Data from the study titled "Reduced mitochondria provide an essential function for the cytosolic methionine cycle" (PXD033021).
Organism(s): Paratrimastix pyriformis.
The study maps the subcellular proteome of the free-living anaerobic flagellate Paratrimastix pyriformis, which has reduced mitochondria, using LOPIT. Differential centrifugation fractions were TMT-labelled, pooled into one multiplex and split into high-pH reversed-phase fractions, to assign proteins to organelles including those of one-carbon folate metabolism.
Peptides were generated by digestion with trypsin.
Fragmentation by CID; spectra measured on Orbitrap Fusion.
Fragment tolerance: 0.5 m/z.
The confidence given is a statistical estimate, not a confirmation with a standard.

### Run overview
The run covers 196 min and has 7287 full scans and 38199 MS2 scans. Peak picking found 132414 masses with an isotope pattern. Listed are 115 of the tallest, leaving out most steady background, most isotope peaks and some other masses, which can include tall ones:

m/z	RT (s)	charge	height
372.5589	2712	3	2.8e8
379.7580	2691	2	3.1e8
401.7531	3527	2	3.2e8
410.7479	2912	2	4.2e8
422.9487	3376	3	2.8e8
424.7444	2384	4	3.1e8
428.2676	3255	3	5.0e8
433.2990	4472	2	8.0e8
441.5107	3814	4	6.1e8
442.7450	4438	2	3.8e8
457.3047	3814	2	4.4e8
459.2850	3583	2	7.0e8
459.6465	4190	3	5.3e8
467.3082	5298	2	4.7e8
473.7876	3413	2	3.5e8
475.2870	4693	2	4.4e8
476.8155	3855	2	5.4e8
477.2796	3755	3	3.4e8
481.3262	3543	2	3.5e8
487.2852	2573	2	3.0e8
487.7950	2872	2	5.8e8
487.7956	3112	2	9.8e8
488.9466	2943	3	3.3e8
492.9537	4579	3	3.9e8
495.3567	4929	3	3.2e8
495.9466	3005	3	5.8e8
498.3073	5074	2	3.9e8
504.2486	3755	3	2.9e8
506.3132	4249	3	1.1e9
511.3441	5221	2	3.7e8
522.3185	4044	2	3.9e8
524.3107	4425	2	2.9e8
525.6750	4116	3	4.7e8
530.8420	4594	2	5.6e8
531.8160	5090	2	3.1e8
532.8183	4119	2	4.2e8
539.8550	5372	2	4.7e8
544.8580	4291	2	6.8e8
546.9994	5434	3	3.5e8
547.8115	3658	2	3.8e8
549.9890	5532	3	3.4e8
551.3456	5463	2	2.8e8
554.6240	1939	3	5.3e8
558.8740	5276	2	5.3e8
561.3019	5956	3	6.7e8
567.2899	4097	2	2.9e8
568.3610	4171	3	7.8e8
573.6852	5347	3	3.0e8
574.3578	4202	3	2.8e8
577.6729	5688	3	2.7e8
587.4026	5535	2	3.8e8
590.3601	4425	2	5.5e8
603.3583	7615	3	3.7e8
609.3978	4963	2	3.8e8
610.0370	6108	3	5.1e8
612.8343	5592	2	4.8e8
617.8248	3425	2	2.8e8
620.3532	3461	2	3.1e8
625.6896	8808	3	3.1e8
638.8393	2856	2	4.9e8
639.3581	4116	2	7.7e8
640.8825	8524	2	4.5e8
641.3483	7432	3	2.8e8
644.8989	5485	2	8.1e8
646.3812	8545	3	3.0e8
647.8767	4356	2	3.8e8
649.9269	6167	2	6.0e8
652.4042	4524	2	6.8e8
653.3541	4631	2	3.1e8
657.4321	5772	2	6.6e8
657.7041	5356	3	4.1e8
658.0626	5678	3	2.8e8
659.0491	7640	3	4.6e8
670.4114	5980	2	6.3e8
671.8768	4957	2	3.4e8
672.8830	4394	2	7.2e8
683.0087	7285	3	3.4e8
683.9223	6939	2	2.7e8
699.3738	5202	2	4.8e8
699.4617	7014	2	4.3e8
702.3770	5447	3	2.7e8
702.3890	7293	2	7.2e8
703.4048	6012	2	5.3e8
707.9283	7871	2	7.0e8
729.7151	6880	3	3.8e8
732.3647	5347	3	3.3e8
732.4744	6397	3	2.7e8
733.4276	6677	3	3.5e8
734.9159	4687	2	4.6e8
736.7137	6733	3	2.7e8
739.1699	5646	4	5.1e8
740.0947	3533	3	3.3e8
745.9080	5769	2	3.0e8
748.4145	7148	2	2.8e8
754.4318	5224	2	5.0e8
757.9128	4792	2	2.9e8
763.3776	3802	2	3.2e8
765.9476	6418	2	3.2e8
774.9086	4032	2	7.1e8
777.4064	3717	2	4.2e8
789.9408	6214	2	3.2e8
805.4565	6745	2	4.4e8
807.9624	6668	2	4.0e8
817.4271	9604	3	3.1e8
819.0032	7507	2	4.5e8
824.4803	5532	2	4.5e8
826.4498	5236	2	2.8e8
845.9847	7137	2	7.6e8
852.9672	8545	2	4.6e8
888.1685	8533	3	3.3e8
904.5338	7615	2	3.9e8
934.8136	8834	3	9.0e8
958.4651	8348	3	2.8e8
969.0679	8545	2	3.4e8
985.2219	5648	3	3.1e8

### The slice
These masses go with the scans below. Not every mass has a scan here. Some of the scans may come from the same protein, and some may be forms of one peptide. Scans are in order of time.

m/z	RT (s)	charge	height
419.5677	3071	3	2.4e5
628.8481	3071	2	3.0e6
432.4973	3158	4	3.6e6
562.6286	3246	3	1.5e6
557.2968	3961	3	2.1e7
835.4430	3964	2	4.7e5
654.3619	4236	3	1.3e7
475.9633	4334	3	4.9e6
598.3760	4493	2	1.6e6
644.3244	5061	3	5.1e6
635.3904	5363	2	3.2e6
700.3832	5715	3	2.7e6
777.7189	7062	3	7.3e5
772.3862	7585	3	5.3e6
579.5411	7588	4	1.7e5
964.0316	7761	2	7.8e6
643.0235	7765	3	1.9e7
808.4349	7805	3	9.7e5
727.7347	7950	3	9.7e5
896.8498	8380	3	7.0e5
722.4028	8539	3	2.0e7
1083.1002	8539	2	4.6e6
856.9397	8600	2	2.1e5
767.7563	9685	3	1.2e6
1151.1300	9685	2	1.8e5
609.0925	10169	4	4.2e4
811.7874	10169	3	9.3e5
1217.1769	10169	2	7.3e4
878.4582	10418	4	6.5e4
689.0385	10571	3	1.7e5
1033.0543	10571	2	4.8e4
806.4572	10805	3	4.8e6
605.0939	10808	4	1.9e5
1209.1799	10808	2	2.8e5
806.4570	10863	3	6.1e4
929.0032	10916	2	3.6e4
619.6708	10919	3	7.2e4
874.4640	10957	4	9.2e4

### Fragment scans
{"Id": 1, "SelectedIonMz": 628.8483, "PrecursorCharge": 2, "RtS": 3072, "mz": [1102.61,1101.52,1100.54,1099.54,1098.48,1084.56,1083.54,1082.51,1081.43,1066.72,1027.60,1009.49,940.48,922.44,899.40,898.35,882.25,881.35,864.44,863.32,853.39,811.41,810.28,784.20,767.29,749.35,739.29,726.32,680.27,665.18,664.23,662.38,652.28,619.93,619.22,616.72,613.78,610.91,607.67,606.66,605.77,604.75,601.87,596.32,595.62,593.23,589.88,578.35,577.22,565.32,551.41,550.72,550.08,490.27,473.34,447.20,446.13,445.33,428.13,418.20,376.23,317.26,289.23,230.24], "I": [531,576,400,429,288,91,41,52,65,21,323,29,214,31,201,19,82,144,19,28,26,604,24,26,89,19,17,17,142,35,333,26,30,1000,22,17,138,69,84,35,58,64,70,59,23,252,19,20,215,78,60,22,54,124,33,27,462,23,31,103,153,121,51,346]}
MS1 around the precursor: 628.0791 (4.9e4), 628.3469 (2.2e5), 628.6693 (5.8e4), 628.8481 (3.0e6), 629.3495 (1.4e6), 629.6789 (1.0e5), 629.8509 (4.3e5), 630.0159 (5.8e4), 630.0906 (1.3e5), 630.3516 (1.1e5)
First choice: [TMT6plex]-SEFSSNK[TMT6plex]
Certainty: 0.99
Competing matches: n/a
Source protein: Clathrin heavy chain (PAPYR_10260, A0ABQ8U846)
Peaks accounted for: {"y1": 376.23, "y2": 490.27, "y3": 577.22, "y4": 664.23, "y5": 811.41, "y6": 940.48, "b1": 317.26, "b2": 446.13, "b3": 593.23, "b4": 680.27, "b5": 767.29, "b6": 881.35, "y6-H2O": 922.44, "b2-H2O": 428.13, "b4-H2O": 662.38, "b5-H2O": 749.35, "b6-H2O": 863.32, "a1": 289.23, "a2": 418.20, "a3": 565.32, "a4": 652.28, "a6": 853.39, "parent-H2O^2": 619.93, "b2+i": 447.20, "y3+i": 578.35, "y4+i": 665.18, "b6+i": 882.25}

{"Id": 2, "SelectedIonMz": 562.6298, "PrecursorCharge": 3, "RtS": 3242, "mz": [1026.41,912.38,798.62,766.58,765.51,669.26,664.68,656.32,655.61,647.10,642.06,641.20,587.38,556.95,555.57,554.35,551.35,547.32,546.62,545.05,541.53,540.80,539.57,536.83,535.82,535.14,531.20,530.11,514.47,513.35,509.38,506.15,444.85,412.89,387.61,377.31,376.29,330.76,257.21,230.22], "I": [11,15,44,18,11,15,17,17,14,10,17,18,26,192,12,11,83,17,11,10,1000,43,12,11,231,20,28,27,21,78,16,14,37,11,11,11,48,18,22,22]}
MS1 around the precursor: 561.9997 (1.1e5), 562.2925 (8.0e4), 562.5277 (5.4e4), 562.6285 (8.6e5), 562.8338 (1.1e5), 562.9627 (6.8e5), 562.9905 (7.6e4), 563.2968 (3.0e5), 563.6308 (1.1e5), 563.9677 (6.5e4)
First choice: [TMT6plex]-YLYENNM[Oxidation]HK[TMT6plex]
Certainty: 0.99
Competing matches: n/a
Source protein: Clathrin heavy chain (PAPYR_10260, A0ABQ8U846)
Peaks accounted for: {"y1": 376.29, "y2": 513.35, "y2^2": 257.21, "y5^2": 444.85, "b4": 798.62, "b7^2": 587.38, "parent-H2O^3": 556.95, "y1+i": 377.31, "y2+i": 514.47}

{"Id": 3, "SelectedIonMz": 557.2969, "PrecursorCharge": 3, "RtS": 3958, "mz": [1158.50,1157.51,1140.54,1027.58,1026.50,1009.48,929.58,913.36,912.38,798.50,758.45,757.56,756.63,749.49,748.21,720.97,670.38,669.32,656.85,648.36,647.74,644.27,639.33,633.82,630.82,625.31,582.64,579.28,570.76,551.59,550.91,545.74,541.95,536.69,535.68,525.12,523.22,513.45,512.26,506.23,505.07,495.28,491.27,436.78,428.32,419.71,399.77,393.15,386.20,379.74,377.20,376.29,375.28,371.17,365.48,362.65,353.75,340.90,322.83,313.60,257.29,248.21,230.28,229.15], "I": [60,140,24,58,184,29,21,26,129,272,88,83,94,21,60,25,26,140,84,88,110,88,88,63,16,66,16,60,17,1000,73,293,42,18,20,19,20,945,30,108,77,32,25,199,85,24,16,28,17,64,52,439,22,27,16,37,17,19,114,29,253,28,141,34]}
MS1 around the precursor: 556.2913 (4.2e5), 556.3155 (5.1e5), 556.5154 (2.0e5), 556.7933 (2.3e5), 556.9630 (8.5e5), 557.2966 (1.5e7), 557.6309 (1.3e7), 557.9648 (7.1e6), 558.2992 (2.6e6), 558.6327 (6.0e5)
Compared with scan 2, this peptide measures about 16.00 Da lighter. Shared peaks include that scan's b4, y1, y2 and y2^2. Shifted by that mass, divided by the ion's charge: that scan's b7^2 to 579.28, y5^2 to 436.78.
First choice: [TMT6plex]-YLYENNMHK[TMT6plex]
Certainty: 0.99
Competing matches: n/a
Source protein: Clathrin heavy chain (PAPYR_10260, A0ABQ8U846)
Peaks accounted for: {"y1": 376.29, "y2": 513.45, "y2^2": 257.29, "y3": 644.27, "y3^2": 322.83, "y4": 758.45, "y4^2": 379.74, "y5^2": 436.78, "b1": 393.15, "b2": 506.23, "b3": 669.32, "b4": 798.50, "b5": 912.38, "b6": 1026.50, "b7": 1157.51, "b7^2": 579.28, "b8^2": 647.74, "y2-H2O": 495.28, "b6-NH3": 1009.48, "b7-NH3": 1140.54, "parent-H2O^3": 551.59, "y1+i": 377.20, "b3+i": 670.38, "b5+i": 913.36, "b6+i": 1027.58, "b7+i": 1158.50}

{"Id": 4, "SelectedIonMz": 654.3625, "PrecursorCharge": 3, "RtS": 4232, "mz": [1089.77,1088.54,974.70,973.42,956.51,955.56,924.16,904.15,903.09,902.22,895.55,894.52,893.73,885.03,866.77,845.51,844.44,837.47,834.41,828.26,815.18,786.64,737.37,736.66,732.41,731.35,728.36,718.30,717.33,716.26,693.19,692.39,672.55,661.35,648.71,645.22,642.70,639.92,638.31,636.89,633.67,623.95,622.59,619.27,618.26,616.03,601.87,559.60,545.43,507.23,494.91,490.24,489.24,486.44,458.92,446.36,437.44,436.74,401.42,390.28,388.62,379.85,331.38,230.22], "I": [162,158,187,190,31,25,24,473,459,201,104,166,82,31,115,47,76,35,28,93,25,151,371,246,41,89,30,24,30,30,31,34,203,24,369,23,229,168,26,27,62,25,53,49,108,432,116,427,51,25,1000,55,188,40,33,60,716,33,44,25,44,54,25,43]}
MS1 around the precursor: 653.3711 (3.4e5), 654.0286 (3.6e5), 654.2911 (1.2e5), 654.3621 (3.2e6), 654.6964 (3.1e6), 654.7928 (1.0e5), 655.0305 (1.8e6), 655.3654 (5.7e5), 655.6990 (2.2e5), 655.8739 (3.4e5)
First choice: [TMT6plex]-GK[TMT6plex]NDDELIEVTNR
Certainty: 0.99
Competing matches: n/a
Source protein: Clathrin heavy chain (PAPYR_10260, A0ABQ8U846)
Peaks accounted for: {"y3": 390.28, "y4": 489.24, "y5": 618.26, "y6": 731.35, "y7": 844.44, "y8": 973.42, "y9": 1088.54, "b3^2": 379.85, "b4^2": 437.44, "b5^2": 494.91, "b6^2": 559.60, "b7^2": 616.03, "b8^2": 672.55, "b9^2": 737.37, "b10^2": 786.64, "b12^2": 893.73, "b11-H2O^2 or b11-NH3^2": 828.26, "parent-H2O^3": 648.71, "y4+i": 490.24, "y5+i": 619.27, "y6+i": 732.41, "y7+i": 845.51}

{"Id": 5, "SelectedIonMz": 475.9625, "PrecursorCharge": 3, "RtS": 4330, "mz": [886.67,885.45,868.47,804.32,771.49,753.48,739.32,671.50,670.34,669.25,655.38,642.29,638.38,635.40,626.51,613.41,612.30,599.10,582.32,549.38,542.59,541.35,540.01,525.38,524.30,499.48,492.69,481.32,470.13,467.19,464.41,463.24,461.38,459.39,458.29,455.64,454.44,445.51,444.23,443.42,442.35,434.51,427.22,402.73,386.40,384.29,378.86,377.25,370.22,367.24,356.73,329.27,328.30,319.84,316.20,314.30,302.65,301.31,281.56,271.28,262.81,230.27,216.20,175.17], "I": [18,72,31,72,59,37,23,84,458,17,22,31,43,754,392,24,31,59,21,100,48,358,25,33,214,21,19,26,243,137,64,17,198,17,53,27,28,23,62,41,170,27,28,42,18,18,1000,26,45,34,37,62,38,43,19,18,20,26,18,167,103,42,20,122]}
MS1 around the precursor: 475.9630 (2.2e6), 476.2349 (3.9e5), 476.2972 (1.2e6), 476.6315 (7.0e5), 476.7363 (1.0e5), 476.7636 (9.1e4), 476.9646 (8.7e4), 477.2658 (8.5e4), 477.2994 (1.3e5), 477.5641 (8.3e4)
First choice: [TMT6plex]-VLVETNPLRR
Certainty: 0.99
Competing matches: n/a
Source protein: Clathrin heavy chain (PAPYR_10260, A0ABQ8U846)
Peaks accounted for: {"y1": 175.17, "y3": 444.23, "y5": 655.38, "y5^2": 328.30, "y6^2": 378.86, "y9^2": 549.38, "b1": 329.27, "b2": 442.35, "b4": 670.34, "b5": 771.49, "b9^2": 626.51, "y3-NH3": 427.22, "y4-NH3": 524.30, "y5-NH3": 638.38, "b5-H2O": 753.48, "a1": 301.31, "y4^2 or b3^2": 271.28, "y4 or b3": 541.35, "parent-H2O^3": 470.13, "y4-NH3+i": 525.38, "b4+i": 671.50}

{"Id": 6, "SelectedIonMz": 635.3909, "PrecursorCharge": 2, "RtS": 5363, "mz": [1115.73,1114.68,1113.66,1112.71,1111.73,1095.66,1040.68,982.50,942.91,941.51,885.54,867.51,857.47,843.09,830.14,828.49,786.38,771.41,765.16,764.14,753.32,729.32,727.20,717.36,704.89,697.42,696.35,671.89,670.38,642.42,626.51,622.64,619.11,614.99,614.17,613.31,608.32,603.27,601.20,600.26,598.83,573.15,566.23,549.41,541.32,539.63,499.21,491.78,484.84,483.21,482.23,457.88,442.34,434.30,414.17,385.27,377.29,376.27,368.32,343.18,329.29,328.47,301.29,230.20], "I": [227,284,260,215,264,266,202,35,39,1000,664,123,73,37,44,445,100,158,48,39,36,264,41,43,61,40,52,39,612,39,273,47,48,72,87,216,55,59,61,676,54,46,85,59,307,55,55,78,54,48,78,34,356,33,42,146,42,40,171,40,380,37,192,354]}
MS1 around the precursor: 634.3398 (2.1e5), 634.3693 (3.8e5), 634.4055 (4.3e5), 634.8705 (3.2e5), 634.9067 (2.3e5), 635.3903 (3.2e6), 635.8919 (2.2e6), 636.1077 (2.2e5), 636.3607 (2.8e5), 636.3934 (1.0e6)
Against scan 5, the neutral mass is about 156.10 Da lighter. The peaks in common include that scan's b1, b2, b4 and b5. Shifted by that mass: that scan's y5 to 499.21 (y4 here).
First choice: [TMT6plex]-VLVETNPLR
Certainty: 0.99
Competing matches: n/a
Source protein: Clathrin heavy chain (PAPYR_10260, A0ABQ8U846)
Peaks accounted for: {"y3": 385.27, "y4": 499.21, "y5": 600.26, "y6": 729.32, "y7": 828.49, "y8": 941.51, "b1": 329.29, "b2": 442.34, "b3": 541.32, "b4": 670.38, "b5": 771.41, "b6": 885.54, "b7": 982.50, "b8": 1095.66, "y4-NH3": 482.23, "b6-H2O": 867.51, "a1": 301.29, "a4": 642.42, "a6": 857.47, "parent-H2O^2": 626.51, "y5+i": 601.20}

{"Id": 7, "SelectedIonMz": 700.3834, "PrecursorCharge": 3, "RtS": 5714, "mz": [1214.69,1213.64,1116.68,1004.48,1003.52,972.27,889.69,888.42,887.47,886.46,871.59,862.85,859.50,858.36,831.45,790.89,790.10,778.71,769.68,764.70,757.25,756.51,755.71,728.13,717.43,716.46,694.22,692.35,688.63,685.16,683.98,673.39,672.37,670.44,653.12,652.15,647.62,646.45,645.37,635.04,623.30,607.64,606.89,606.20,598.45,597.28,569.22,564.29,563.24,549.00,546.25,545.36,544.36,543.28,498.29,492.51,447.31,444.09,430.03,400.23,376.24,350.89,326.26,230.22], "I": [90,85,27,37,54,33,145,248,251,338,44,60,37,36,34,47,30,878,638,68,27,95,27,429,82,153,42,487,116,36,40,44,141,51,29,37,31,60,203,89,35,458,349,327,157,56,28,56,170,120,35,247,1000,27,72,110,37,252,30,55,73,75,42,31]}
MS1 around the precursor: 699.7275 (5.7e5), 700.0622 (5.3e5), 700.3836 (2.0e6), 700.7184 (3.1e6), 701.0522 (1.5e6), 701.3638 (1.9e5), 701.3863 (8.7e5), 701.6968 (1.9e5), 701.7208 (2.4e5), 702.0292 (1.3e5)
First choice: [TMT6plex]-AVYHWPLDGDATPAK[TMT6plex]
Certainty: 0.99
Competing matches: n/a
Source protein: Clathrin heavy chain (PAPYR_10260, A0ABQ8U846)
Peaks accounted for: {"y1": 376.24, "y2": 447.31, "y3": 544.36, "y4": 645.37, "y5": 716.46, "y6": 831.45, "y8": 1003.52, "y9": 1116.68, "y10": 1213.64, "y10^2": 607.64, "b2": 400.23, "b3": 563.24, "b5": 886.46, "b6^2": 492.51, "b7^2": 549.00, "b8^2": 606.20, "b9^2": 635.04, "b10^2": 692.35, "b11^2": 728.13, "b12^2": 778.71, "y10-H2O^2": 598.45, "b8-H2O^2": 597.28, "a4": 672.37, "y3+i": 545.36, "b3+i": 564.29, "y4+i": 646.45, "y5+i": 717.43, "y8+i": 1004.48}

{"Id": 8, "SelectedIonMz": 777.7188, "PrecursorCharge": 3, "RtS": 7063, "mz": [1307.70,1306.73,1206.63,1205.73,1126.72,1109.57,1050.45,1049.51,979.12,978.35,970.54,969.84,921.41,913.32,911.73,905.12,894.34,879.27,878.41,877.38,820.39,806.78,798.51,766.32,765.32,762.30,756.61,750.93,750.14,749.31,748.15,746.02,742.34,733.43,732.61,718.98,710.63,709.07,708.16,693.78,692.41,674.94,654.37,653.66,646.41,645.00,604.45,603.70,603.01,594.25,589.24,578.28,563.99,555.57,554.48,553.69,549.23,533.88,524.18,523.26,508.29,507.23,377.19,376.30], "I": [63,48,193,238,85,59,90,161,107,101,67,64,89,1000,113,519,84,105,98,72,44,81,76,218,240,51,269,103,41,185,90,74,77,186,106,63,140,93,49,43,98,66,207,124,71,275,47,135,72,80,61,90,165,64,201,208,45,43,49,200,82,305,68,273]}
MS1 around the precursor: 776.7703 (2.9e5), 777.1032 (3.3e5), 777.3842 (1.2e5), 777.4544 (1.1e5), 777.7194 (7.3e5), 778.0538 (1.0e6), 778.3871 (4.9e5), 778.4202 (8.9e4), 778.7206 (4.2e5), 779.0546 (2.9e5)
First choice: [TMT6plex]-TWC[Carbamidomethyl]MLQGVTM[Oxidation]EGNAMK[TMT6plex]
Certainty: 0.95
Competing matches: n/a
Source protein: Clathrin heavy chain (PAPYR_10260, A0ABQ8U846)
Peaks accounted for: {"y1": 376.30, "y2": 507.23, "y3": 578.28, "y4": 692.41, "y5": 749.31, "y6": 878.41, "y8": 1126.72, "y8^2": 563.99, "y12^2": 762.30, "b5": 921.41, "b6": 1049.51, "b8": 1205.73, "b8^2": 603.70, "b9": 1306.73, "b12^2": 820.39, "b13^2": 877.38, "b14^2": 913.32, "b15^2": 978.35, "y8-NH3": 1109.57, "b8-H2O^2": 594.25, "b9-H2O^2": 645.00, "y1+i": 377.19, "y2+i": 508.29, "y5+i": 750.14, "b6+i": 1050.45, "b8+i": 1206.63}

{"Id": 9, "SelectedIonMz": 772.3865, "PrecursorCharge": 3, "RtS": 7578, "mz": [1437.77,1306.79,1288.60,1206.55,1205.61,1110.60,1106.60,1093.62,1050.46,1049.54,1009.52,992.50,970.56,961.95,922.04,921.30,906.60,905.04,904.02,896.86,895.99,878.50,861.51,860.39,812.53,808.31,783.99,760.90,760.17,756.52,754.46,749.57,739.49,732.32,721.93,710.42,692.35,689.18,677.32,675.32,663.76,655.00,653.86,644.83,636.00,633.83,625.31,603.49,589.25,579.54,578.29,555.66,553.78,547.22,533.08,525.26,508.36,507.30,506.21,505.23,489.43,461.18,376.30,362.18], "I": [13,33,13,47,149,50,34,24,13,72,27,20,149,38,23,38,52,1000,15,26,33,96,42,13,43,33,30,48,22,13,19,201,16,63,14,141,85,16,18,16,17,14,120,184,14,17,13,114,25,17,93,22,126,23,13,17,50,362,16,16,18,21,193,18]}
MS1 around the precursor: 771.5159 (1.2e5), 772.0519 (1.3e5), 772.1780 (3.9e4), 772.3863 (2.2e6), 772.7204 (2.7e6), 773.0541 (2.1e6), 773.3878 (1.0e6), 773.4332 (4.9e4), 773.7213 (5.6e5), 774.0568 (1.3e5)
Relative to scan 8, the neutral mass is about 16.00 Da lighter. Shared peaks include that scan's b8^2, b9, y1, y2, y3, y4, y5 and y6. Shifted by that mass, divided by the ion's charge: scan 8's b12^2 to 812.53, b14^2 to 905.04, b15^2 to 970.56, y8 to 1110.60, y8^2 to 555.66.
First choice: [TMT6plex]-TWC[Carbamidomethyl]MLQGVTMEGNAMK[TMT6plex]
Certainty: 0.99
Competing matches: n/a
Source protein: Clathrin heavy chain (PAPYR_10260, A0ABQ8U846)
Peaks accounted for: {"y1": 376.30, "y2": 507.30, "y3": 578.29, "y4": 692.35, "y5": 749.57, "y6": 878.50, "y7": 1009.52, "y8": 1110.60, "y8^2": 555.66, "b4": 808.31, "b6": 1049.54, "b7": 1106.60, "b7^2": 553.78, "b8": 1205.61, "b8^2": 603.49, "b9": 1306.79, "b9^2": 653.86, "b11^2": 783.99, "b12^2": 812.53, "b14^2": 905.04, "b15^2": 970.56, "y5-NH3": 732.32, "y6-NH3": 861.51, "y8-NH3": 1093.62, "b9-H2O^2": 644.83, "b10-H2O^2": 710.42, "b14-H2O^2": 895.99, "y2+i": 508.36, "b6+i": 1050.46, "b8+i": 1206.55}

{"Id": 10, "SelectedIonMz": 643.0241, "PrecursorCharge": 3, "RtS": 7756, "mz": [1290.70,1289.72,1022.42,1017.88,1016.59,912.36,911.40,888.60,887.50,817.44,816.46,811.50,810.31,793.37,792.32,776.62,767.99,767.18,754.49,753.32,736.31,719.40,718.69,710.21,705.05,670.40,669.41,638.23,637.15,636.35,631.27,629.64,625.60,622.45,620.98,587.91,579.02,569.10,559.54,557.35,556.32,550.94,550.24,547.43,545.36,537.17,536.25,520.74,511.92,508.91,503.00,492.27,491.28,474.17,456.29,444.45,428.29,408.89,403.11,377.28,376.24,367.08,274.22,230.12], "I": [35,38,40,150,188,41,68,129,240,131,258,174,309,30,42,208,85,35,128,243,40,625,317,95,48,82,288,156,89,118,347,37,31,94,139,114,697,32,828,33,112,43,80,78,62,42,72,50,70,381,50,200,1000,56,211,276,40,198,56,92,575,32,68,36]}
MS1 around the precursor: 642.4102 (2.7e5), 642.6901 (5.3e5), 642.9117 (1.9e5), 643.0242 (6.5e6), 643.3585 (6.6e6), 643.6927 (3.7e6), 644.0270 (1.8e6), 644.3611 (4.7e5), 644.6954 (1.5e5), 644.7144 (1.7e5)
First choice: [TMT6plex]-VVQIFAETGDFDK[TMT6plex]
Certainty: 0.99
Competing matches: n/a
Source protein: Clathrin heavy chain (PAPYR_10260, A0ABQ8U846)
Peaks accounted for: {"y1": 376.24, "y2": 491.28, "y3": 638.23, "y4": 753.32, "y5": 810.31, "y6": 911.40, "y6^2": 456.29, "y7^2": 520.74, "y9^2": 629.64, "b2": 428.29, "b3": 556.32, "b4": 669.41, "b5": 816.46, "b5^2": 408.89, "b6": 887.50, "b6^2": 444.45, "b7": 1016.59, "b7^2": 508.91, "b8^2": 559.54, "b9^2": 587.91, "b10": 1289.72, "b11^2": 718.69, "b12^2": 776.62, "y2-NH3": 474.17, "y4-NH3": 736.31, "y5-H2O": 792.32, "y7-H2O": 1022.42, "y9-H2O^2": 620.98, "b8-H2O^2": 550.24, "b9-H2O^2": 579.02, "b10-H2O^2": 636.35, "y1+i": 377.28, "y2+i": 492.27, "b3+i": 557.35, "b4+i": 670.40, "y4+i": 754.49, "y5+i": 811.50, "b5+i": 817.44, "b6+i": 888.60, "y6+i": 912.36, "b10+i": 1290.70}

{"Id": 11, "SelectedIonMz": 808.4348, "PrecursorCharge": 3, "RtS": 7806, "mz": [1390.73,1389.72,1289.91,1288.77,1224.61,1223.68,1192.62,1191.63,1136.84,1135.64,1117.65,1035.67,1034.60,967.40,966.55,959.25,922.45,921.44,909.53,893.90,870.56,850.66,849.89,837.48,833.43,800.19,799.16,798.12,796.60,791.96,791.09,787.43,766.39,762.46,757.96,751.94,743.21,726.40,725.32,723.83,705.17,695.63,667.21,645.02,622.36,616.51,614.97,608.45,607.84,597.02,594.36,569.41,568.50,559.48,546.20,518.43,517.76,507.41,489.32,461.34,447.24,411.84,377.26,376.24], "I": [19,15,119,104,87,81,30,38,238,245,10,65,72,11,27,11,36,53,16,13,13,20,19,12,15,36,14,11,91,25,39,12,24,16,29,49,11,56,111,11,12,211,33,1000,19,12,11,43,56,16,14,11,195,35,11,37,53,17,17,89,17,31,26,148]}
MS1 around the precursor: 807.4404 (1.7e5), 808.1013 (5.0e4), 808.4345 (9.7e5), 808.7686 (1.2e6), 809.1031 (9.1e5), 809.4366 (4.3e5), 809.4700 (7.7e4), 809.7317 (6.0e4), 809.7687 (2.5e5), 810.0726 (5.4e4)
First choice: [TMT6plex]-YFGQPVLTPPQGLEC[Carbamidomethyl]MK[TMT6plex]
Certainty: 0.99
Competing matches: n/a
Source protein: Clathrin heavy chain (PAPYR_10260, A0ABQ8U846)
Peaks accounted for: {"y1": 376.24, "y3": 667.21, "y4": 796.60, "y6": 966.55, "y8": 1191.63, "y9": 1288.77, "y9^2": 645.02, "y10^2": 695.63, "y11^2": 751.94, "b4": 725.32, "b6": 921.44, "b6^2": 461.34, "b7": 1034.60, "b8": 1135.64, "b8^2": 568.50, "b12^2": 757.96, "b8-H2O^2": 559.48, "b9-H2O^2": 607.84, "y1+i": 377.26, "b4+i": 726.40, "b6+i": 922.45, "y6+i": 967.40, "y8+i": 1192.62}

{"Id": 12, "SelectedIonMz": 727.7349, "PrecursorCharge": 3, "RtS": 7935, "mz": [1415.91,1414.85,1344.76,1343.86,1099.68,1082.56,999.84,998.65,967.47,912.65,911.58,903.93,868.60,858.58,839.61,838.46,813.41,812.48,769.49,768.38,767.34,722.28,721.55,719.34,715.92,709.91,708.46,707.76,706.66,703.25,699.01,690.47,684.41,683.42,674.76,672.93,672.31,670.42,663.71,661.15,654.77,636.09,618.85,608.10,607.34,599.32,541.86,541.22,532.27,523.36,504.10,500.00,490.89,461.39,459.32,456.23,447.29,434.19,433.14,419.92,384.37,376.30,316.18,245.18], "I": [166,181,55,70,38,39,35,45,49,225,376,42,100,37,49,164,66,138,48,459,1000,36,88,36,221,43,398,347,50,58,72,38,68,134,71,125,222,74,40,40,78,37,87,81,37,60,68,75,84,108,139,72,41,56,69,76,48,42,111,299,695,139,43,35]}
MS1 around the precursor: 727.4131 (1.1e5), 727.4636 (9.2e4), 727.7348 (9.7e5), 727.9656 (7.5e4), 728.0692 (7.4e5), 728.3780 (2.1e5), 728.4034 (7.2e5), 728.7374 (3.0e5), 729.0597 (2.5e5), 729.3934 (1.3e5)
First choice: [TMT6plex]-INLIEVSTDEAPFM[Oxidation]K[TMT6plex]
Certainty: 0.99
Competing matches: n/a
Source protein: Clathrin heavy chain (PAPYR_10260, A0ABQ8U846)
Peaks accounted for: {"y1": 376.30, "y2": 523.36, "y3": 670.42, "y4": 767.34, "y4^2": 384.37, "y5": 838.46, "y5^2": 419.92, "y6": 967.47, "y7": 1082.56, "y9^2": 636.09, "b4": 683.42, "b5": 812.48, "b6": 911.58, "b7": 998.65, "b7^2": 500.00, "b8": 1099.68, "b9^2": 608.10, "b10": 1343.86, "b10^2": 672.31, "b11": 1414.85, "b11^2": 707.76, "b7-H2O^2": 490.89, "b11-H2O^2": 699.01, "b4+i": 684.41, "y4+i": 768.38, "b5+i": 813.41, "y5+i": 839.61, "b6+i": 912.65, "b7+i": 999.84, "b10+i": 1344.76, "b11+i": 1415.91}

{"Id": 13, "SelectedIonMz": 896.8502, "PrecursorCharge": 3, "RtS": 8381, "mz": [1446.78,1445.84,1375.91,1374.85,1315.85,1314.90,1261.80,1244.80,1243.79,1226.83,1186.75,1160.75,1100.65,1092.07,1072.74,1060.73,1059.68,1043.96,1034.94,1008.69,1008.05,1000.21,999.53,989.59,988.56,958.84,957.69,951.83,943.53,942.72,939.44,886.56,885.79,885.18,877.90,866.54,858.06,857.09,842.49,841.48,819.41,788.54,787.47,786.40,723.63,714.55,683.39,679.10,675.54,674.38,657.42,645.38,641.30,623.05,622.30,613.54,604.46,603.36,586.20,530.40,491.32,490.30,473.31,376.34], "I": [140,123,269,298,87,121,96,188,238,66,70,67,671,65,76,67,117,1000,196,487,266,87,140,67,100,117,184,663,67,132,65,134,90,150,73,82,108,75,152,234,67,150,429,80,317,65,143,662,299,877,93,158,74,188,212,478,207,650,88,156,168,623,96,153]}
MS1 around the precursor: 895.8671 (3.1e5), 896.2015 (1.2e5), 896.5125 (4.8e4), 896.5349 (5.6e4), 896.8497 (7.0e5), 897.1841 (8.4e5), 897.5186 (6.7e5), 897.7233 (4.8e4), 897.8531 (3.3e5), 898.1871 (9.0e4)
First choice: [TMT6plex]-VSQTPVFATTIAGNDGLLAINK[TMT6plex]
Certainty: 0.99
Competing matches: n/a
Source protein: Clathrin heavy chain (PAPYR_10260, A0ABQ8U846)
Peaks accounted for: {"y1": 376.34, "y2": 490.30, "y3": 603.36, "y4": 674.38, "y5": 787.47, "y7": 957.69, "y8": 1072.74, "y9": 1186.75, "y10": 1243.79, "y10^2": 622.30, "b4": 645.38, "b6": 841.48, "b7": 988.56, "b8": 1059.68, "b8^2": 530.40, "b9": 1160.75, "b10": 1261.80, "b11": 1374.85, "b12": 1445.84, "b12^2": 723.63, "b15^2": 866.54, "b17^2": 951.83, "b18^2": 1008.05, "b19^2": 1043.96, "y2-NH3": 473.31, "y4-NH3": 657.42, "b11-H2O^2": 679.10, "b17-H2O^2": 942.72, "y2+i": 491.32, "y3+i": 604.46, "y4+i": 675.54, "y5+i": 788.54, "b6+i": 842.49, "y7+i": 958.84, "b7+i": 989.59, "b8+i": 1060.73, "y10+i": 1244.80, "b11+i": 1375.91}

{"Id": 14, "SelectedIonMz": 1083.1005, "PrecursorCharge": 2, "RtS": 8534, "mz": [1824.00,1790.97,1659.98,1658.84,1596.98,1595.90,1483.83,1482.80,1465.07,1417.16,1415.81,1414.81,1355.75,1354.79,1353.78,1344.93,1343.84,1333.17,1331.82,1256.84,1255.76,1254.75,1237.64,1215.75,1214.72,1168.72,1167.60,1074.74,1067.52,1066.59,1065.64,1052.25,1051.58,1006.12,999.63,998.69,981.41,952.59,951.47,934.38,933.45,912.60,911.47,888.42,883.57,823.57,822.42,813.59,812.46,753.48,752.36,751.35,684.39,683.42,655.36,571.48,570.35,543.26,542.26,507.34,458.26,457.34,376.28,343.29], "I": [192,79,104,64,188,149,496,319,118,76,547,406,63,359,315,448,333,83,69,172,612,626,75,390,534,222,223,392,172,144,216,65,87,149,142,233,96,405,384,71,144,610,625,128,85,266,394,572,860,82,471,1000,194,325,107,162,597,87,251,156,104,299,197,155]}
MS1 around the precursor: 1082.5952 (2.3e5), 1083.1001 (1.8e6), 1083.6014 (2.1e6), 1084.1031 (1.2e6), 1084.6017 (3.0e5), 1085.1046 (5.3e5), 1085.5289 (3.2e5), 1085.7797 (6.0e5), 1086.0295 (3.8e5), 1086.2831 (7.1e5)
Against scan 12, the neutral mass is about 16.00 Da lighter. The peaks in common include scan 12's b4, b5, b6, b7, b10, b11 and y1. Shifted by that mass: scan 12's y2 to 507.34, y4 to 751.35, y5 to 822.42, y6 to 951.47.
First choice: [TMT6plex]-INLIEVSTDEAPFMK[TMT6plex]
Certainty: 0.99
Competing matches: n/a
Source protein: Clathrin heavy chain (PAPYR_10260, A0ABQ8U846)
Peaks accounted for: {"y1": 376.28, "y2": 507.34, "y4": 751.35, "y5": 822.42, "y6": 951.47, "y8": 1167.60, "y9": 1254.75, "y10": 1353.78, "y11": 1482.80, "y12": 1595.90, "b1": 343.29, "b2": 457.34, "b3": 570.35, "b4": 683.42, "b5": 812.46, "b6": 911.47, "b7": 998.69, "b9": 1214.72, "b10": 1343.84, "b11": 1414.81, "b13": 1658.84, "y6-H2O": 933.45, "y9-NH3": 1237.64, "a3": 542.26, "a4": 655.36, "a6": 883.57, "b2+i": 458.26, "b3+i": 571.48, "y4+i": 752.36, "b5+i": 813.59, "y5+i": 823.57, "y6-H2O+i": 934.38, "b7+i": 999.63, "b9+i": 1215.75, "y9+i": 1255.76}

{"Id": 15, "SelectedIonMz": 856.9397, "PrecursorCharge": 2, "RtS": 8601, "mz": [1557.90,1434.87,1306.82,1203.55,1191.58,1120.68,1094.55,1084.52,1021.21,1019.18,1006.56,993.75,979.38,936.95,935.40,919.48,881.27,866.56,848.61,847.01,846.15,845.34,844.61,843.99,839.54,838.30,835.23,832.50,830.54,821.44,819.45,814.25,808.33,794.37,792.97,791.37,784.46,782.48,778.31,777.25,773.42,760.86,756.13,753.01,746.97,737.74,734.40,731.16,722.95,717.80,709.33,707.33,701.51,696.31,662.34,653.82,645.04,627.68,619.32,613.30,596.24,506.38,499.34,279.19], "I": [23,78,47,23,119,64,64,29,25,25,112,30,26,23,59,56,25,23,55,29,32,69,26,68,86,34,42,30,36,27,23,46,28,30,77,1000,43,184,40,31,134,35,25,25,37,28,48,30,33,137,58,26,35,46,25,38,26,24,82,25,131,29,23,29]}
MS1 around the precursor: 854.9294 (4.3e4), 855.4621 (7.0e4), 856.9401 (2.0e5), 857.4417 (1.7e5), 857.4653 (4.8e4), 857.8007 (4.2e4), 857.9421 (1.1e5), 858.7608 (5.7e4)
First choice: [TMT6plex]-IYIDSNANADQFL
Certainty: 0.99
Competing matches: n/a
Source protein: Clathrin heavy chain (PAPYR_10260, A0ABQ8U846)
Peaks accounted for: {"y2": 279.19, "y6": 707.33, "y7": 778.31, "y9": 979.38, "y10": 1094.55, "b2": 506.38, "b3": 619.32, "b4": 734.40, "b5": 821.44, "b6": 935.40, "b7": 1006.56, "b8": 1120.68, "b9": 1191.58, "b10": 1306.82, "b11": 1434.87}

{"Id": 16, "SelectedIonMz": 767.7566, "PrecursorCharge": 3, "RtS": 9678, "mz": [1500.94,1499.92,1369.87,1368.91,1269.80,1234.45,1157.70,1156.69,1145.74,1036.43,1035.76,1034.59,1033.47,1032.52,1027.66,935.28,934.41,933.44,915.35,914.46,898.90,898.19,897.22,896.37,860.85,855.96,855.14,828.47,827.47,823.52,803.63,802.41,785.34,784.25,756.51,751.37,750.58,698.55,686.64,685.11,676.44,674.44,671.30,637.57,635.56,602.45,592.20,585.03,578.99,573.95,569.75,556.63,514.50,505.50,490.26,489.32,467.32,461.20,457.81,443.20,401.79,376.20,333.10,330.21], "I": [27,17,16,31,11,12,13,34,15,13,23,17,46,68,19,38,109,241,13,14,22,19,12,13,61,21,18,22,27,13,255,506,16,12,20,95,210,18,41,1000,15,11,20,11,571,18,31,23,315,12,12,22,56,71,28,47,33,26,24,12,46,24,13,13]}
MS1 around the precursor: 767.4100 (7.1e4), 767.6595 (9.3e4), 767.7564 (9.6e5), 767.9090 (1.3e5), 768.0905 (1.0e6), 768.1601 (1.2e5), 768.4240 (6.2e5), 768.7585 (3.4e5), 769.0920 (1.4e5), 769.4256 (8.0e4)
First choice: [TMT6plex]-LNQLESLELVMPIMQTGR
Certainty: 0.99
Competing matches: n/a
Source protein: Clathrin heavy chain (PAPYR_10260, A0ABQ8U846)
Peaks accounted for: {"y4": 461.20, "y5": 592.20, "y7": 802.41, "y7^2": 401.79, "y8": 933.44, "y8^2": 467.32, "y9": 1032.52, "b5": 827.47, "b8": 1156.69, "b8^2": 578.99, "b9^2": 635.56, "b10": 1368.91, "b10^2": 685.11, "b11^2": 750.58, "b13^2": 855.96, "b16^2": 1035.76, "y8+i": 934.41, "y9+i": 1033.47, "b8+i": 1157.70, "b10+i": 1369.87}

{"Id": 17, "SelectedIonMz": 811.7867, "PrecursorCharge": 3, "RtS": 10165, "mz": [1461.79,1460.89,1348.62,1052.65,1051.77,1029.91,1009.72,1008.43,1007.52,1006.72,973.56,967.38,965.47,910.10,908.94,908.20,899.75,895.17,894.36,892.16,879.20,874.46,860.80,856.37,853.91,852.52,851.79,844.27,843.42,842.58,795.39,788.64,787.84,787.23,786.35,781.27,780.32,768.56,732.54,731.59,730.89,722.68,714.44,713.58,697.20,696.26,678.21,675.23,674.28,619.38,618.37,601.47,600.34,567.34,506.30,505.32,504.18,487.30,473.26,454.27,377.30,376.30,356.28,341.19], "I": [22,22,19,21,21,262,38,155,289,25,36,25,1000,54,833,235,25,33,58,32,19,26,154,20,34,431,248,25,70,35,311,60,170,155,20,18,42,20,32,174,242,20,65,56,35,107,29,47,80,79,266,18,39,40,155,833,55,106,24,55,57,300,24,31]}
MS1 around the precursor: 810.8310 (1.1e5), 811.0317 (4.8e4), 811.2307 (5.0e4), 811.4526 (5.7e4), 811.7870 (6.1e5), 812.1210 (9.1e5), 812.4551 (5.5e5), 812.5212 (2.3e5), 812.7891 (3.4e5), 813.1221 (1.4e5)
First choice: [TMT6plex]-AFM[Oxidation]NANLPNELIELLEK[TMT6plex]
Certainty: 0.99
Competing matches: n/a
Source protein: Clathrin heavy chain (PAPYR_10260, A0ABQ8U846)
Peaks accounted for: {"y1": 376.30, "y2": 505.32, "y3": 618.37, "y4": 731.59, "y6": 973.56, "b5": 780.32, "b6": 894.36, "b7": 1007.52, "b10^2": 674.28, "b11": 1460.89, "b11^2": 730.89, "b12^2": 787.84, "b13^2": 851.79, "b14^2": 908.94, "b15^2": 965.47, "b16^2": 1029.91, "y4-H2O": 713.58, "y5-H2O": 842.58, "a3": 567.34, "y2-H2O or y6^2": 487.30, "y1+i": 377.30, "y2+i": 506.30, "y3+i": 619.38, "y4+i": 732.54, "b5+i": 781.27, "b6+i": 895.17, "b7+i": 1008.43, "b11+i": 1461.79}

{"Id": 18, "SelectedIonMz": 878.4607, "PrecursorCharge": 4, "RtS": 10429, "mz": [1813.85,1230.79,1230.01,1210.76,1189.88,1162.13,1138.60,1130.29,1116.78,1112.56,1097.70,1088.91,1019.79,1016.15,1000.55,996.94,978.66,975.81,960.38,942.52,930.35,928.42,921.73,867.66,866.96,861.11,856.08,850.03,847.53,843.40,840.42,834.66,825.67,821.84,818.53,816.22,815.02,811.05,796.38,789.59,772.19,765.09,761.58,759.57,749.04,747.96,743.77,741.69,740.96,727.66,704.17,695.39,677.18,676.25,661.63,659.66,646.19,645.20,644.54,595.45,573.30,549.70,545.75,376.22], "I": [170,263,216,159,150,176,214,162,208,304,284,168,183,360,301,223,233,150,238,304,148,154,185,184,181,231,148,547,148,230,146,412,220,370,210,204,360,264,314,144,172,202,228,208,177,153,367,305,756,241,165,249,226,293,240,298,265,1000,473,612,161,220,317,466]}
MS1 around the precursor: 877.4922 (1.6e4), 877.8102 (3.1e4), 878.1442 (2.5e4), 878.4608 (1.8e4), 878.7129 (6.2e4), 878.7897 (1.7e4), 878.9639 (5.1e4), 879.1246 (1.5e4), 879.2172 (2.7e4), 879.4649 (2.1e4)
Relative to scan 11, the neutral mass is about 1087.53 Da heavier. The peaks in common include scan 11's y1, y4, y9^2 and y10^2. Moved by the same mass, divided by the ion's charge: that scan's b8^2 to 1112.56 (b17^2 here).
First choice: [TMT6plex]-M[Oxidation]INPEFLVQYFGQPVLTPPQGLEC[Carbamidomethyl]MK[TMT6plex]
Certainty: 0.90
Competing matches: n/a
Source protein: Clathrin heavy chain (PAPYR_10260, A0ABQ8U846)
Peaks accounted for: {"y1": 376.22, "y4": 796.38, "y9^2": 645.20, "y10^2": 695.39, "y13^2": 850.03, "y15^2": 942.52, "y16^2": 1016.15, "y17^2": 1097.70, "b7^2": 545.75, "b8": 1189.88, "b8^2": 595.45, "b10^2": 740.96, "b17^2": 1112.56, "b6-NH3": 960.38}

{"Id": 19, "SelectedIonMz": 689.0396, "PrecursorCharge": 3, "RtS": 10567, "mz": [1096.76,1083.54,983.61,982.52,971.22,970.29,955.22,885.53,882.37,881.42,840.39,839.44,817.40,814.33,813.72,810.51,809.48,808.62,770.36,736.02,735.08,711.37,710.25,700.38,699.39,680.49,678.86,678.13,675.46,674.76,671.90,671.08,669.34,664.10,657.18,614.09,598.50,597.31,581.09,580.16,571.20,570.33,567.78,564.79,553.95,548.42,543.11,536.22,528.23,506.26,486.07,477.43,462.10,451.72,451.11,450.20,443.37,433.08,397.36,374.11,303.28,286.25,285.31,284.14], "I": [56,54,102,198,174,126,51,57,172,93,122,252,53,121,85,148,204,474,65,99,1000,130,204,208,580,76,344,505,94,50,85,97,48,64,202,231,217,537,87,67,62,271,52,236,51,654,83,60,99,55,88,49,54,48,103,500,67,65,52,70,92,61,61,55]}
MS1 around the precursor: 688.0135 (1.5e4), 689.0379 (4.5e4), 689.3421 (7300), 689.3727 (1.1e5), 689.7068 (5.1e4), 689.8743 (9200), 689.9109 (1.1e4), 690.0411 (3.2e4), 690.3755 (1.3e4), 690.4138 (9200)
First choice: [TMT6plex]-GALVEPGEIMELFFQR
Certainty: 0.99
Competing matches: n/a
Source protein: Clathrin heavy chain (PAPYR_10260, A0ABQ8U846)
Peaks accounted for: {"y2": 303.28, "y3": 450.20, "y4": 597.31, "y5": 710.25, "y6": 839.44, "y8": 1083.54, "b4": 570.33, "b5": 699.39, "b8": 982.52, "b9^2": 548.42, "b10^2": 614.09, "b11^2": 678.13, "b12^2": 735.08, "b13^2": 808.62, "b14^2": 882.37, "y4-NH3": 580.16, "y11-H2O^2": 674.76, "b11-H2O^2": 669.34, "a3": 443.37, "y3+i": 451.11, "b4+i": 571.20, "y4+i": 598.50, "b5+i": 700.38, "y6+i": 840.39, "b8+i": 983.61}

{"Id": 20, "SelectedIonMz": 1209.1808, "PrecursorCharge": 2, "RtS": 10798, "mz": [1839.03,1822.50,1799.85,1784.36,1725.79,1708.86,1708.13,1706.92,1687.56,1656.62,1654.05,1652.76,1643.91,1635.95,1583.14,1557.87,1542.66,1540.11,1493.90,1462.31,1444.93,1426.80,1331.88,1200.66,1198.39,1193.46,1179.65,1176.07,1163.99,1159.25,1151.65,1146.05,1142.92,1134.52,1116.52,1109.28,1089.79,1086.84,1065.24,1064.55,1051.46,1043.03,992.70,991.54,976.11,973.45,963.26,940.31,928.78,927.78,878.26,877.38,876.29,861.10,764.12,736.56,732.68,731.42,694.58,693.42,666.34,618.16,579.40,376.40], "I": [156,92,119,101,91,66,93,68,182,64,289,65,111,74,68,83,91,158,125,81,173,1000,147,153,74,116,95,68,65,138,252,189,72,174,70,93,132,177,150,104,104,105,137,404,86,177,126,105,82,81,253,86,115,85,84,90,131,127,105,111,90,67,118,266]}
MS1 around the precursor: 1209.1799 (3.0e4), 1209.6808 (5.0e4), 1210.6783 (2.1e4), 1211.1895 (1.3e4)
Compared with scan 17, this peptide measures about 15.99 Da lighter. Shared peaks include that scan's y1, y3 and y4. Shifted by that mass: that scan's b6 to 878.26, b7 to 991.54, b11 to 1444.93.
First choice: [TMT6plex]-AFMNANLPNELIELLEK[TMT6plex]
Certainty: 0.99
Competing matches: n/a
Source protein: Clathrin heavy chain (PAPYR_10260, A0ABQ8U846)
Peaks accounted for: {"y1": 376.40, "y3": 618.16, "y4": 731.42, "y7": 1086.84, "y10": 1426.80, "y11": 1540.11, "y12": 1654.05, "y14": 1839.03, "b3": 579.40, "b4": 693.42, "b6": 878.26, "b7": 991.54, "b10": 1331.88, "b11": 1444.93, "b12": 1557.87, "b14": 1799.85, "y12-H2O": 1635.95, "y13-H2O": 1706.92, "a5": 736.56, "b7-H2O or y6": 973.45, "b7+i": 992.70}

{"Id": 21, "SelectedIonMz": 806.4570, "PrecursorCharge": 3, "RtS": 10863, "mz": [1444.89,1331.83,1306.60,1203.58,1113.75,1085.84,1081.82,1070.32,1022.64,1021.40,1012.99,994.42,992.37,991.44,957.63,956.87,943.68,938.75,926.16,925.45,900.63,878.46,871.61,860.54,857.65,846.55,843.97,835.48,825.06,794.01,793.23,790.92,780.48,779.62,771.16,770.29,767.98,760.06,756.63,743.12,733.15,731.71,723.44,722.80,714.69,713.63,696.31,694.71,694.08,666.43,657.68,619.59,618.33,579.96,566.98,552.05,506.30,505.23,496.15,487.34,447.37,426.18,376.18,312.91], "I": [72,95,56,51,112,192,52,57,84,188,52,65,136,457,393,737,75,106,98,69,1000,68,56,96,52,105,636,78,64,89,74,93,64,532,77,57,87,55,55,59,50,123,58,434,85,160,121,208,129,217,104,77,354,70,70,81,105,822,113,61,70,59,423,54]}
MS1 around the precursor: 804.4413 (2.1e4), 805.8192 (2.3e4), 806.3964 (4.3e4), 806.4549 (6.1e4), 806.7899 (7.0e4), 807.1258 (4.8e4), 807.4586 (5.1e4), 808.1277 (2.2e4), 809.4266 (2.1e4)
Same neutral mass as scan 20, at another charge. Shared peaks include scan 20's b6, b7, y1 and y3.
First choice: [TMT6plex]-AFMNANLPNELIELLEK[TMT6plex]
Certainty: 0.99
Competing matches: n/a
Source protein: Clathrin heavy chain (PAPYR_10260, A0ABQ8U846)
Peaks accounted for: {"y1": 376.18, "y2": 505.23, "y3": 618.33, "y5": 860.54, "b6": 878.46, "b7": 991.44, "b7^2": 496.15, "b10^2": 666.43, "b11^2": 722.80, "b12^2": 779.62, "b13^2": 843.97, "b14^2": 900.63, "b15^2": 956.87, "b16^2": 1021.40, "y2+i": 506.30, "b7+i": 992.37}

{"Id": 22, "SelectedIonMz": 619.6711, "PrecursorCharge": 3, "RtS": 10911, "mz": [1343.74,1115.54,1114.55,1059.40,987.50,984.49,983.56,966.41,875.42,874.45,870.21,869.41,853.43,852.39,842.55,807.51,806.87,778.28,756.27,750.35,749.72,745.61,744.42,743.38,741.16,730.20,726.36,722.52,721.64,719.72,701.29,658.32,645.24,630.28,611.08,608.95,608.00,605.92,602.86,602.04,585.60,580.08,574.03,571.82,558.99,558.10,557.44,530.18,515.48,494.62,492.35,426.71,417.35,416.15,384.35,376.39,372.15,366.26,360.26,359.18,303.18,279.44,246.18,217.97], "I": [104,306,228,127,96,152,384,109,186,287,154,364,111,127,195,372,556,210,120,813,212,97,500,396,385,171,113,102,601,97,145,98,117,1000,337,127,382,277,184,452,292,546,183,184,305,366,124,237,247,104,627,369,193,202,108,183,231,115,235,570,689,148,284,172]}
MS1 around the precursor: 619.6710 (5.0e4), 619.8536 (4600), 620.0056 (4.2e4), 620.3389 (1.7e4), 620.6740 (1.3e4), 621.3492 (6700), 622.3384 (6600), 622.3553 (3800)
First choice: NMIPELTALMIDVLQR
Certainty: 0.99
Competing matches: n/a
Source protein: Clathrin heavy chain (PAPYR_10260, A0ABQ8U846)
Peaks accounted for: {"y2": 303.18, "y3": 416.15, "y4": 515.48, "y5": 630.28, "y6": 743.38, "y7": 874.45, "y8": 987.50, "y8^2": 494.62, "y9^2": 530.18, "y10^2": 580.08, "y12^2": 701.29, "y13^2": 750.35, "y14^2": 806.87, "b2": 246.18, "b3": 359.18, "b9": 983.56, "b9^2": 492.35, "b10": 1114.55, "b10^2": 558.10, "b13^2": 721.64, "b14^2": 778.28, "y6-NH3": 726.36, "b8-H2O": 852.39, "b8-H2O^2": 426.71, "a2": 217.97, "y7+i": 875.42, "b9+i": 984.49}

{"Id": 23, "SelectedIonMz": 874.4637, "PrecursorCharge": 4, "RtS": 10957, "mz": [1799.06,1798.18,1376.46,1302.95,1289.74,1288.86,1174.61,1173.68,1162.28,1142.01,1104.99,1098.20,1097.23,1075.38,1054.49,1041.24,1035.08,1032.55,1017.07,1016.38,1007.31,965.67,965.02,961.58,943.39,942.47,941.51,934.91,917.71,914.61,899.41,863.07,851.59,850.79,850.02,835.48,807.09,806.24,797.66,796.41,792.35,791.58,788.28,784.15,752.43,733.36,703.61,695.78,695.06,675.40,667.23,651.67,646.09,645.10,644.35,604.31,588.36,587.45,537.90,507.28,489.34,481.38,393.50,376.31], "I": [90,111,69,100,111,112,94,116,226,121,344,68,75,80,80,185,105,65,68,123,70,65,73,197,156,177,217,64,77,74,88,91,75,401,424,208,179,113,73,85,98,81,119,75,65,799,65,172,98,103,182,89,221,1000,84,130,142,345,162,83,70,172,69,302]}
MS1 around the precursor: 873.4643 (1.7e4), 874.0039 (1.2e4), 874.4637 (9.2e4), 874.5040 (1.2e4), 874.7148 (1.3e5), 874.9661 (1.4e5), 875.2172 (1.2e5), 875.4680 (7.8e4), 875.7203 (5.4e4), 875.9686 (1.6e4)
Against scan 18, this peptide measures about 15.99 Da lighter. Shared peaks include scan 18's y1, y4, y9^2, y13^2 and y16^2. Shifted by that mass, divided by the ion's charge: that scan's b7^2 to 537.90, b8 to 1173.68, b8^2 to 587.45, b10^2 to 733.36.
First choice: [TMT6plex]-MINPEFLVQYFGQPVLTPPQGLEC[Carbamidomethyl]MK[TMT6plex]
Certainty: 0.99
Competing matches: n/a
Source protein: Clathrin heavy chain (PAPYR_10260, A0ABQ8U846)
Peaks accounted for: {"y1": 376.31, "y2": 507.28, "y3": 667.23, "y4": 796.41, "y9": 1288.86, "y9^2": 645.10, "y13^2": 850.02, "y16^2": 1016.38, "b6": 961.58, "b6^2": 481.38, "b7^2": 537.90, "b8": 1173.68, "b8^2": 587.45, "b9^2": 651.67, "b10^2": 733.36, "b13^2": 899.41, "y2-H2O": 489.34, "b8+i": 1174.61, "y9+i": 1289.74}

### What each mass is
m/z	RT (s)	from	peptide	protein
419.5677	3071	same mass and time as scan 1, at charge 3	[TMT6plex]-SEFSSNK[TMT6plex]	Clathrin heavy chain (A0ABQ8U846)
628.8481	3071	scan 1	[TMT6plex]-SEFSSNK[TMT6plex]	Clathrin heavy chain (A0ABQ8U846)
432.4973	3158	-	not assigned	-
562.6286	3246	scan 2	[TMT6plex]-YLYENNM[Oxidation]HK[TMT6plex]	Clathrin heavy chain (A0ABQ8U846)
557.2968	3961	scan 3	[TMT6plex]-YLYENNMHK[TMT6plex]	Clathrin heavy chain (A0ABQ8U846)
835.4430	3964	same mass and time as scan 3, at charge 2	[TMT6plex]-YLYENNMHK[TMT6plex]	Clathrin heavy chain (A0ABQ8U846)
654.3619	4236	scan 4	[TMT6plex]-GK[TMT6plex]NDDELIEVTNR	Clathrin heavy chain (A0ABQ8U846)
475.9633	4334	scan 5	[TMT6plex]-VLVETNPLRR	Clathrin heavy chain (A0ABQ8U846)
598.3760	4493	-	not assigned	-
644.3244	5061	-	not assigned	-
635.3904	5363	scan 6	[TMT6plex]-VLVETNPLR	Clathrin heavy chain (A0ABQ8U846)
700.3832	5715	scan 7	[TMT6plex]-AVYHWPLDGDATPAK[TMT6plex]	Clathrin heavy chain (A0ABQ8U846)
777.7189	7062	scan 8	[TMT6plex]-TWC[Carbamidomethyl]MLQGVTM[Oxidation]EGNAMK[TMT6plex]	Clathrin heavy chain (A0ABQ8U846)
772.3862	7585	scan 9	[TMT6plex]-TWC[Carbamidomethyl]MLQGVTMEGNAMK[TMT6plex]	Clathrin heavy chain (A0ABQ8U846)
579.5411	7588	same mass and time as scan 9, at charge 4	[TMT6plex]-TWC[Carbamidomethyl]MLQGVTMEGNAMK[TMT6plex]	Clathrin heavy chain (A0ABQ8U846)
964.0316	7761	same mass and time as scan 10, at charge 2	[TMT6plex]-VVQIFAETGDFDK[TMT6plex]	Clathrin heavy chain (A0ABQ8U846)
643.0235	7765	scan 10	[TMT6plex]-VVQIFAETGDFDK[TMT6plex]	Clathrin heavy chain (A0ABQ8U846)
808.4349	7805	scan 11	[TMT6plex]-YFGQPVLTPPQGLEC[Carbamidomethyl]MK[TMT6plex]	Clathrin heavy chain (A0ABQ8U846)
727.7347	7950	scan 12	[TMT6plex]-INLIEVSTDEAPFM[Oxidation]K[TMT6plex]	Clathrin heavy chain (A0ABQ8U846)
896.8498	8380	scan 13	[TMT6plex]-VSQTPVFATTIAGNDGLLAINK[TMT6plex]	Clathrin heavy chain (A0ABQ8U846)
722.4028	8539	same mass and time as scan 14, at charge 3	[TMT6plex]-INLIEVSTDEAPFMK[TMT6plex]	Clathrin heavy chain (A0ABQ8U846)
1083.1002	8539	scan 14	[TMT6plex]-INLIEVSTDEAPFMK[TMT6plex]	Clathrin heavy chain (A0ABQ8U846)
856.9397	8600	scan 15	[TMT6plex]-IYIDSNANADQFL	Clathrin heavy chain (A0ABQ8U846)
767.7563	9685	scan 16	[TMT6plex]-LNQLESLELVMPIMQTGR	Clathrin heavy chain (A0ABQ8U846)
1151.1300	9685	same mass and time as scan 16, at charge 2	[TMT6plex]-LNQLESLELVMPIMQTGR	Clathrin heavy chain (A0ABQ8U846)
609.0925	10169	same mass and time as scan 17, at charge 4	[TMT6plex]-AFM[Oxidation]NANLPNELIELLEK[TMT6plex]	Clathrin heavy chain (A0ABQ8U846)
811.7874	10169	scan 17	[TMT6plex]-AFM[Oxidation]NANLPNELIELLEK[TMT6plex]	Clathrin heavy chain (A0ABQ8U846)
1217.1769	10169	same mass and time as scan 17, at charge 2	[TMT6plex]-AFM[Oxidation]NANLPNELIELLEK[TMT6plex]	Clathrin heavy chain (A0ABQ8U846)
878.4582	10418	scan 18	[TMT6plex]-M[Oxidation]INPEFLVQYFGQPVLTPPQGLEC[Carbamidomethyl]MK[TMT6plex]	Clathrin heavy chain (A0ABQ8U846)
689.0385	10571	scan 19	[TMT6plex]-GALVEPGEIMELFFQR	Clathrin heavy chain (A0ABQ8U846)
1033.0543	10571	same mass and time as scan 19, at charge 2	[TMT6plex]-GALVEPGEIMELFFQR	Clathrin heavy chain (A0ABQ8U846)
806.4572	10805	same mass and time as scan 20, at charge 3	[TMT6plex]-AFMNANLPNELIELLEK[TMT6plex]	Clathrin heavy chain (A0ABQ8U846)
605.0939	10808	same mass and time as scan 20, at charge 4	[TMT6plex]-AFMNANLPNELIELLEK[TMT6plex]	Clathrin heavy chain (A0ABQ8U846)
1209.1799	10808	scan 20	[TMT6plex]-AFMNANLPNELIELLEK[TMT6plex]	Clathrin heavy chain (A0ABQ8U846)
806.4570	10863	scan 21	[TMT6plex]-AFMNANLPNELIELLEK[TMT6plex]	Clathrin heavy chain (A0ABQ8U846)
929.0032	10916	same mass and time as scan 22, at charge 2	NMIPELTALMIDVLQR	Clathrin heavy chain (A0ABQ8U846)
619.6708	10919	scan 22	NMIPELTALMIDVLQR	Clathrin heavy chain (A0ABQ8U846)
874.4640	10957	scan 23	[TMT6plex]-MINPEFLVQYFGQPVLTPPQGLEC[Carbamidomethyl]MK[TMT6plex]	Clathrin heavy chain (A0ABQ8U846)

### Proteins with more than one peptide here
- Scans 1, 2, 3, 4, 5, 6, 7, 8, 9, 10, 11, 12, 13, 14, 15, 16, 17, 18, 19, 20, 21, 22 and 23: 17 peptides of Clathrin heavy chain (PAPYR_10260, A0ABQ8U846). These scans cover residues 126-140, 163-178, 224-238, 290-311, 418-435, 479-491, 533-564, 637-662, 783-791, 876-888, 918-930, 953-962, 988-1004 and 1010-1016 of its 1696 residues.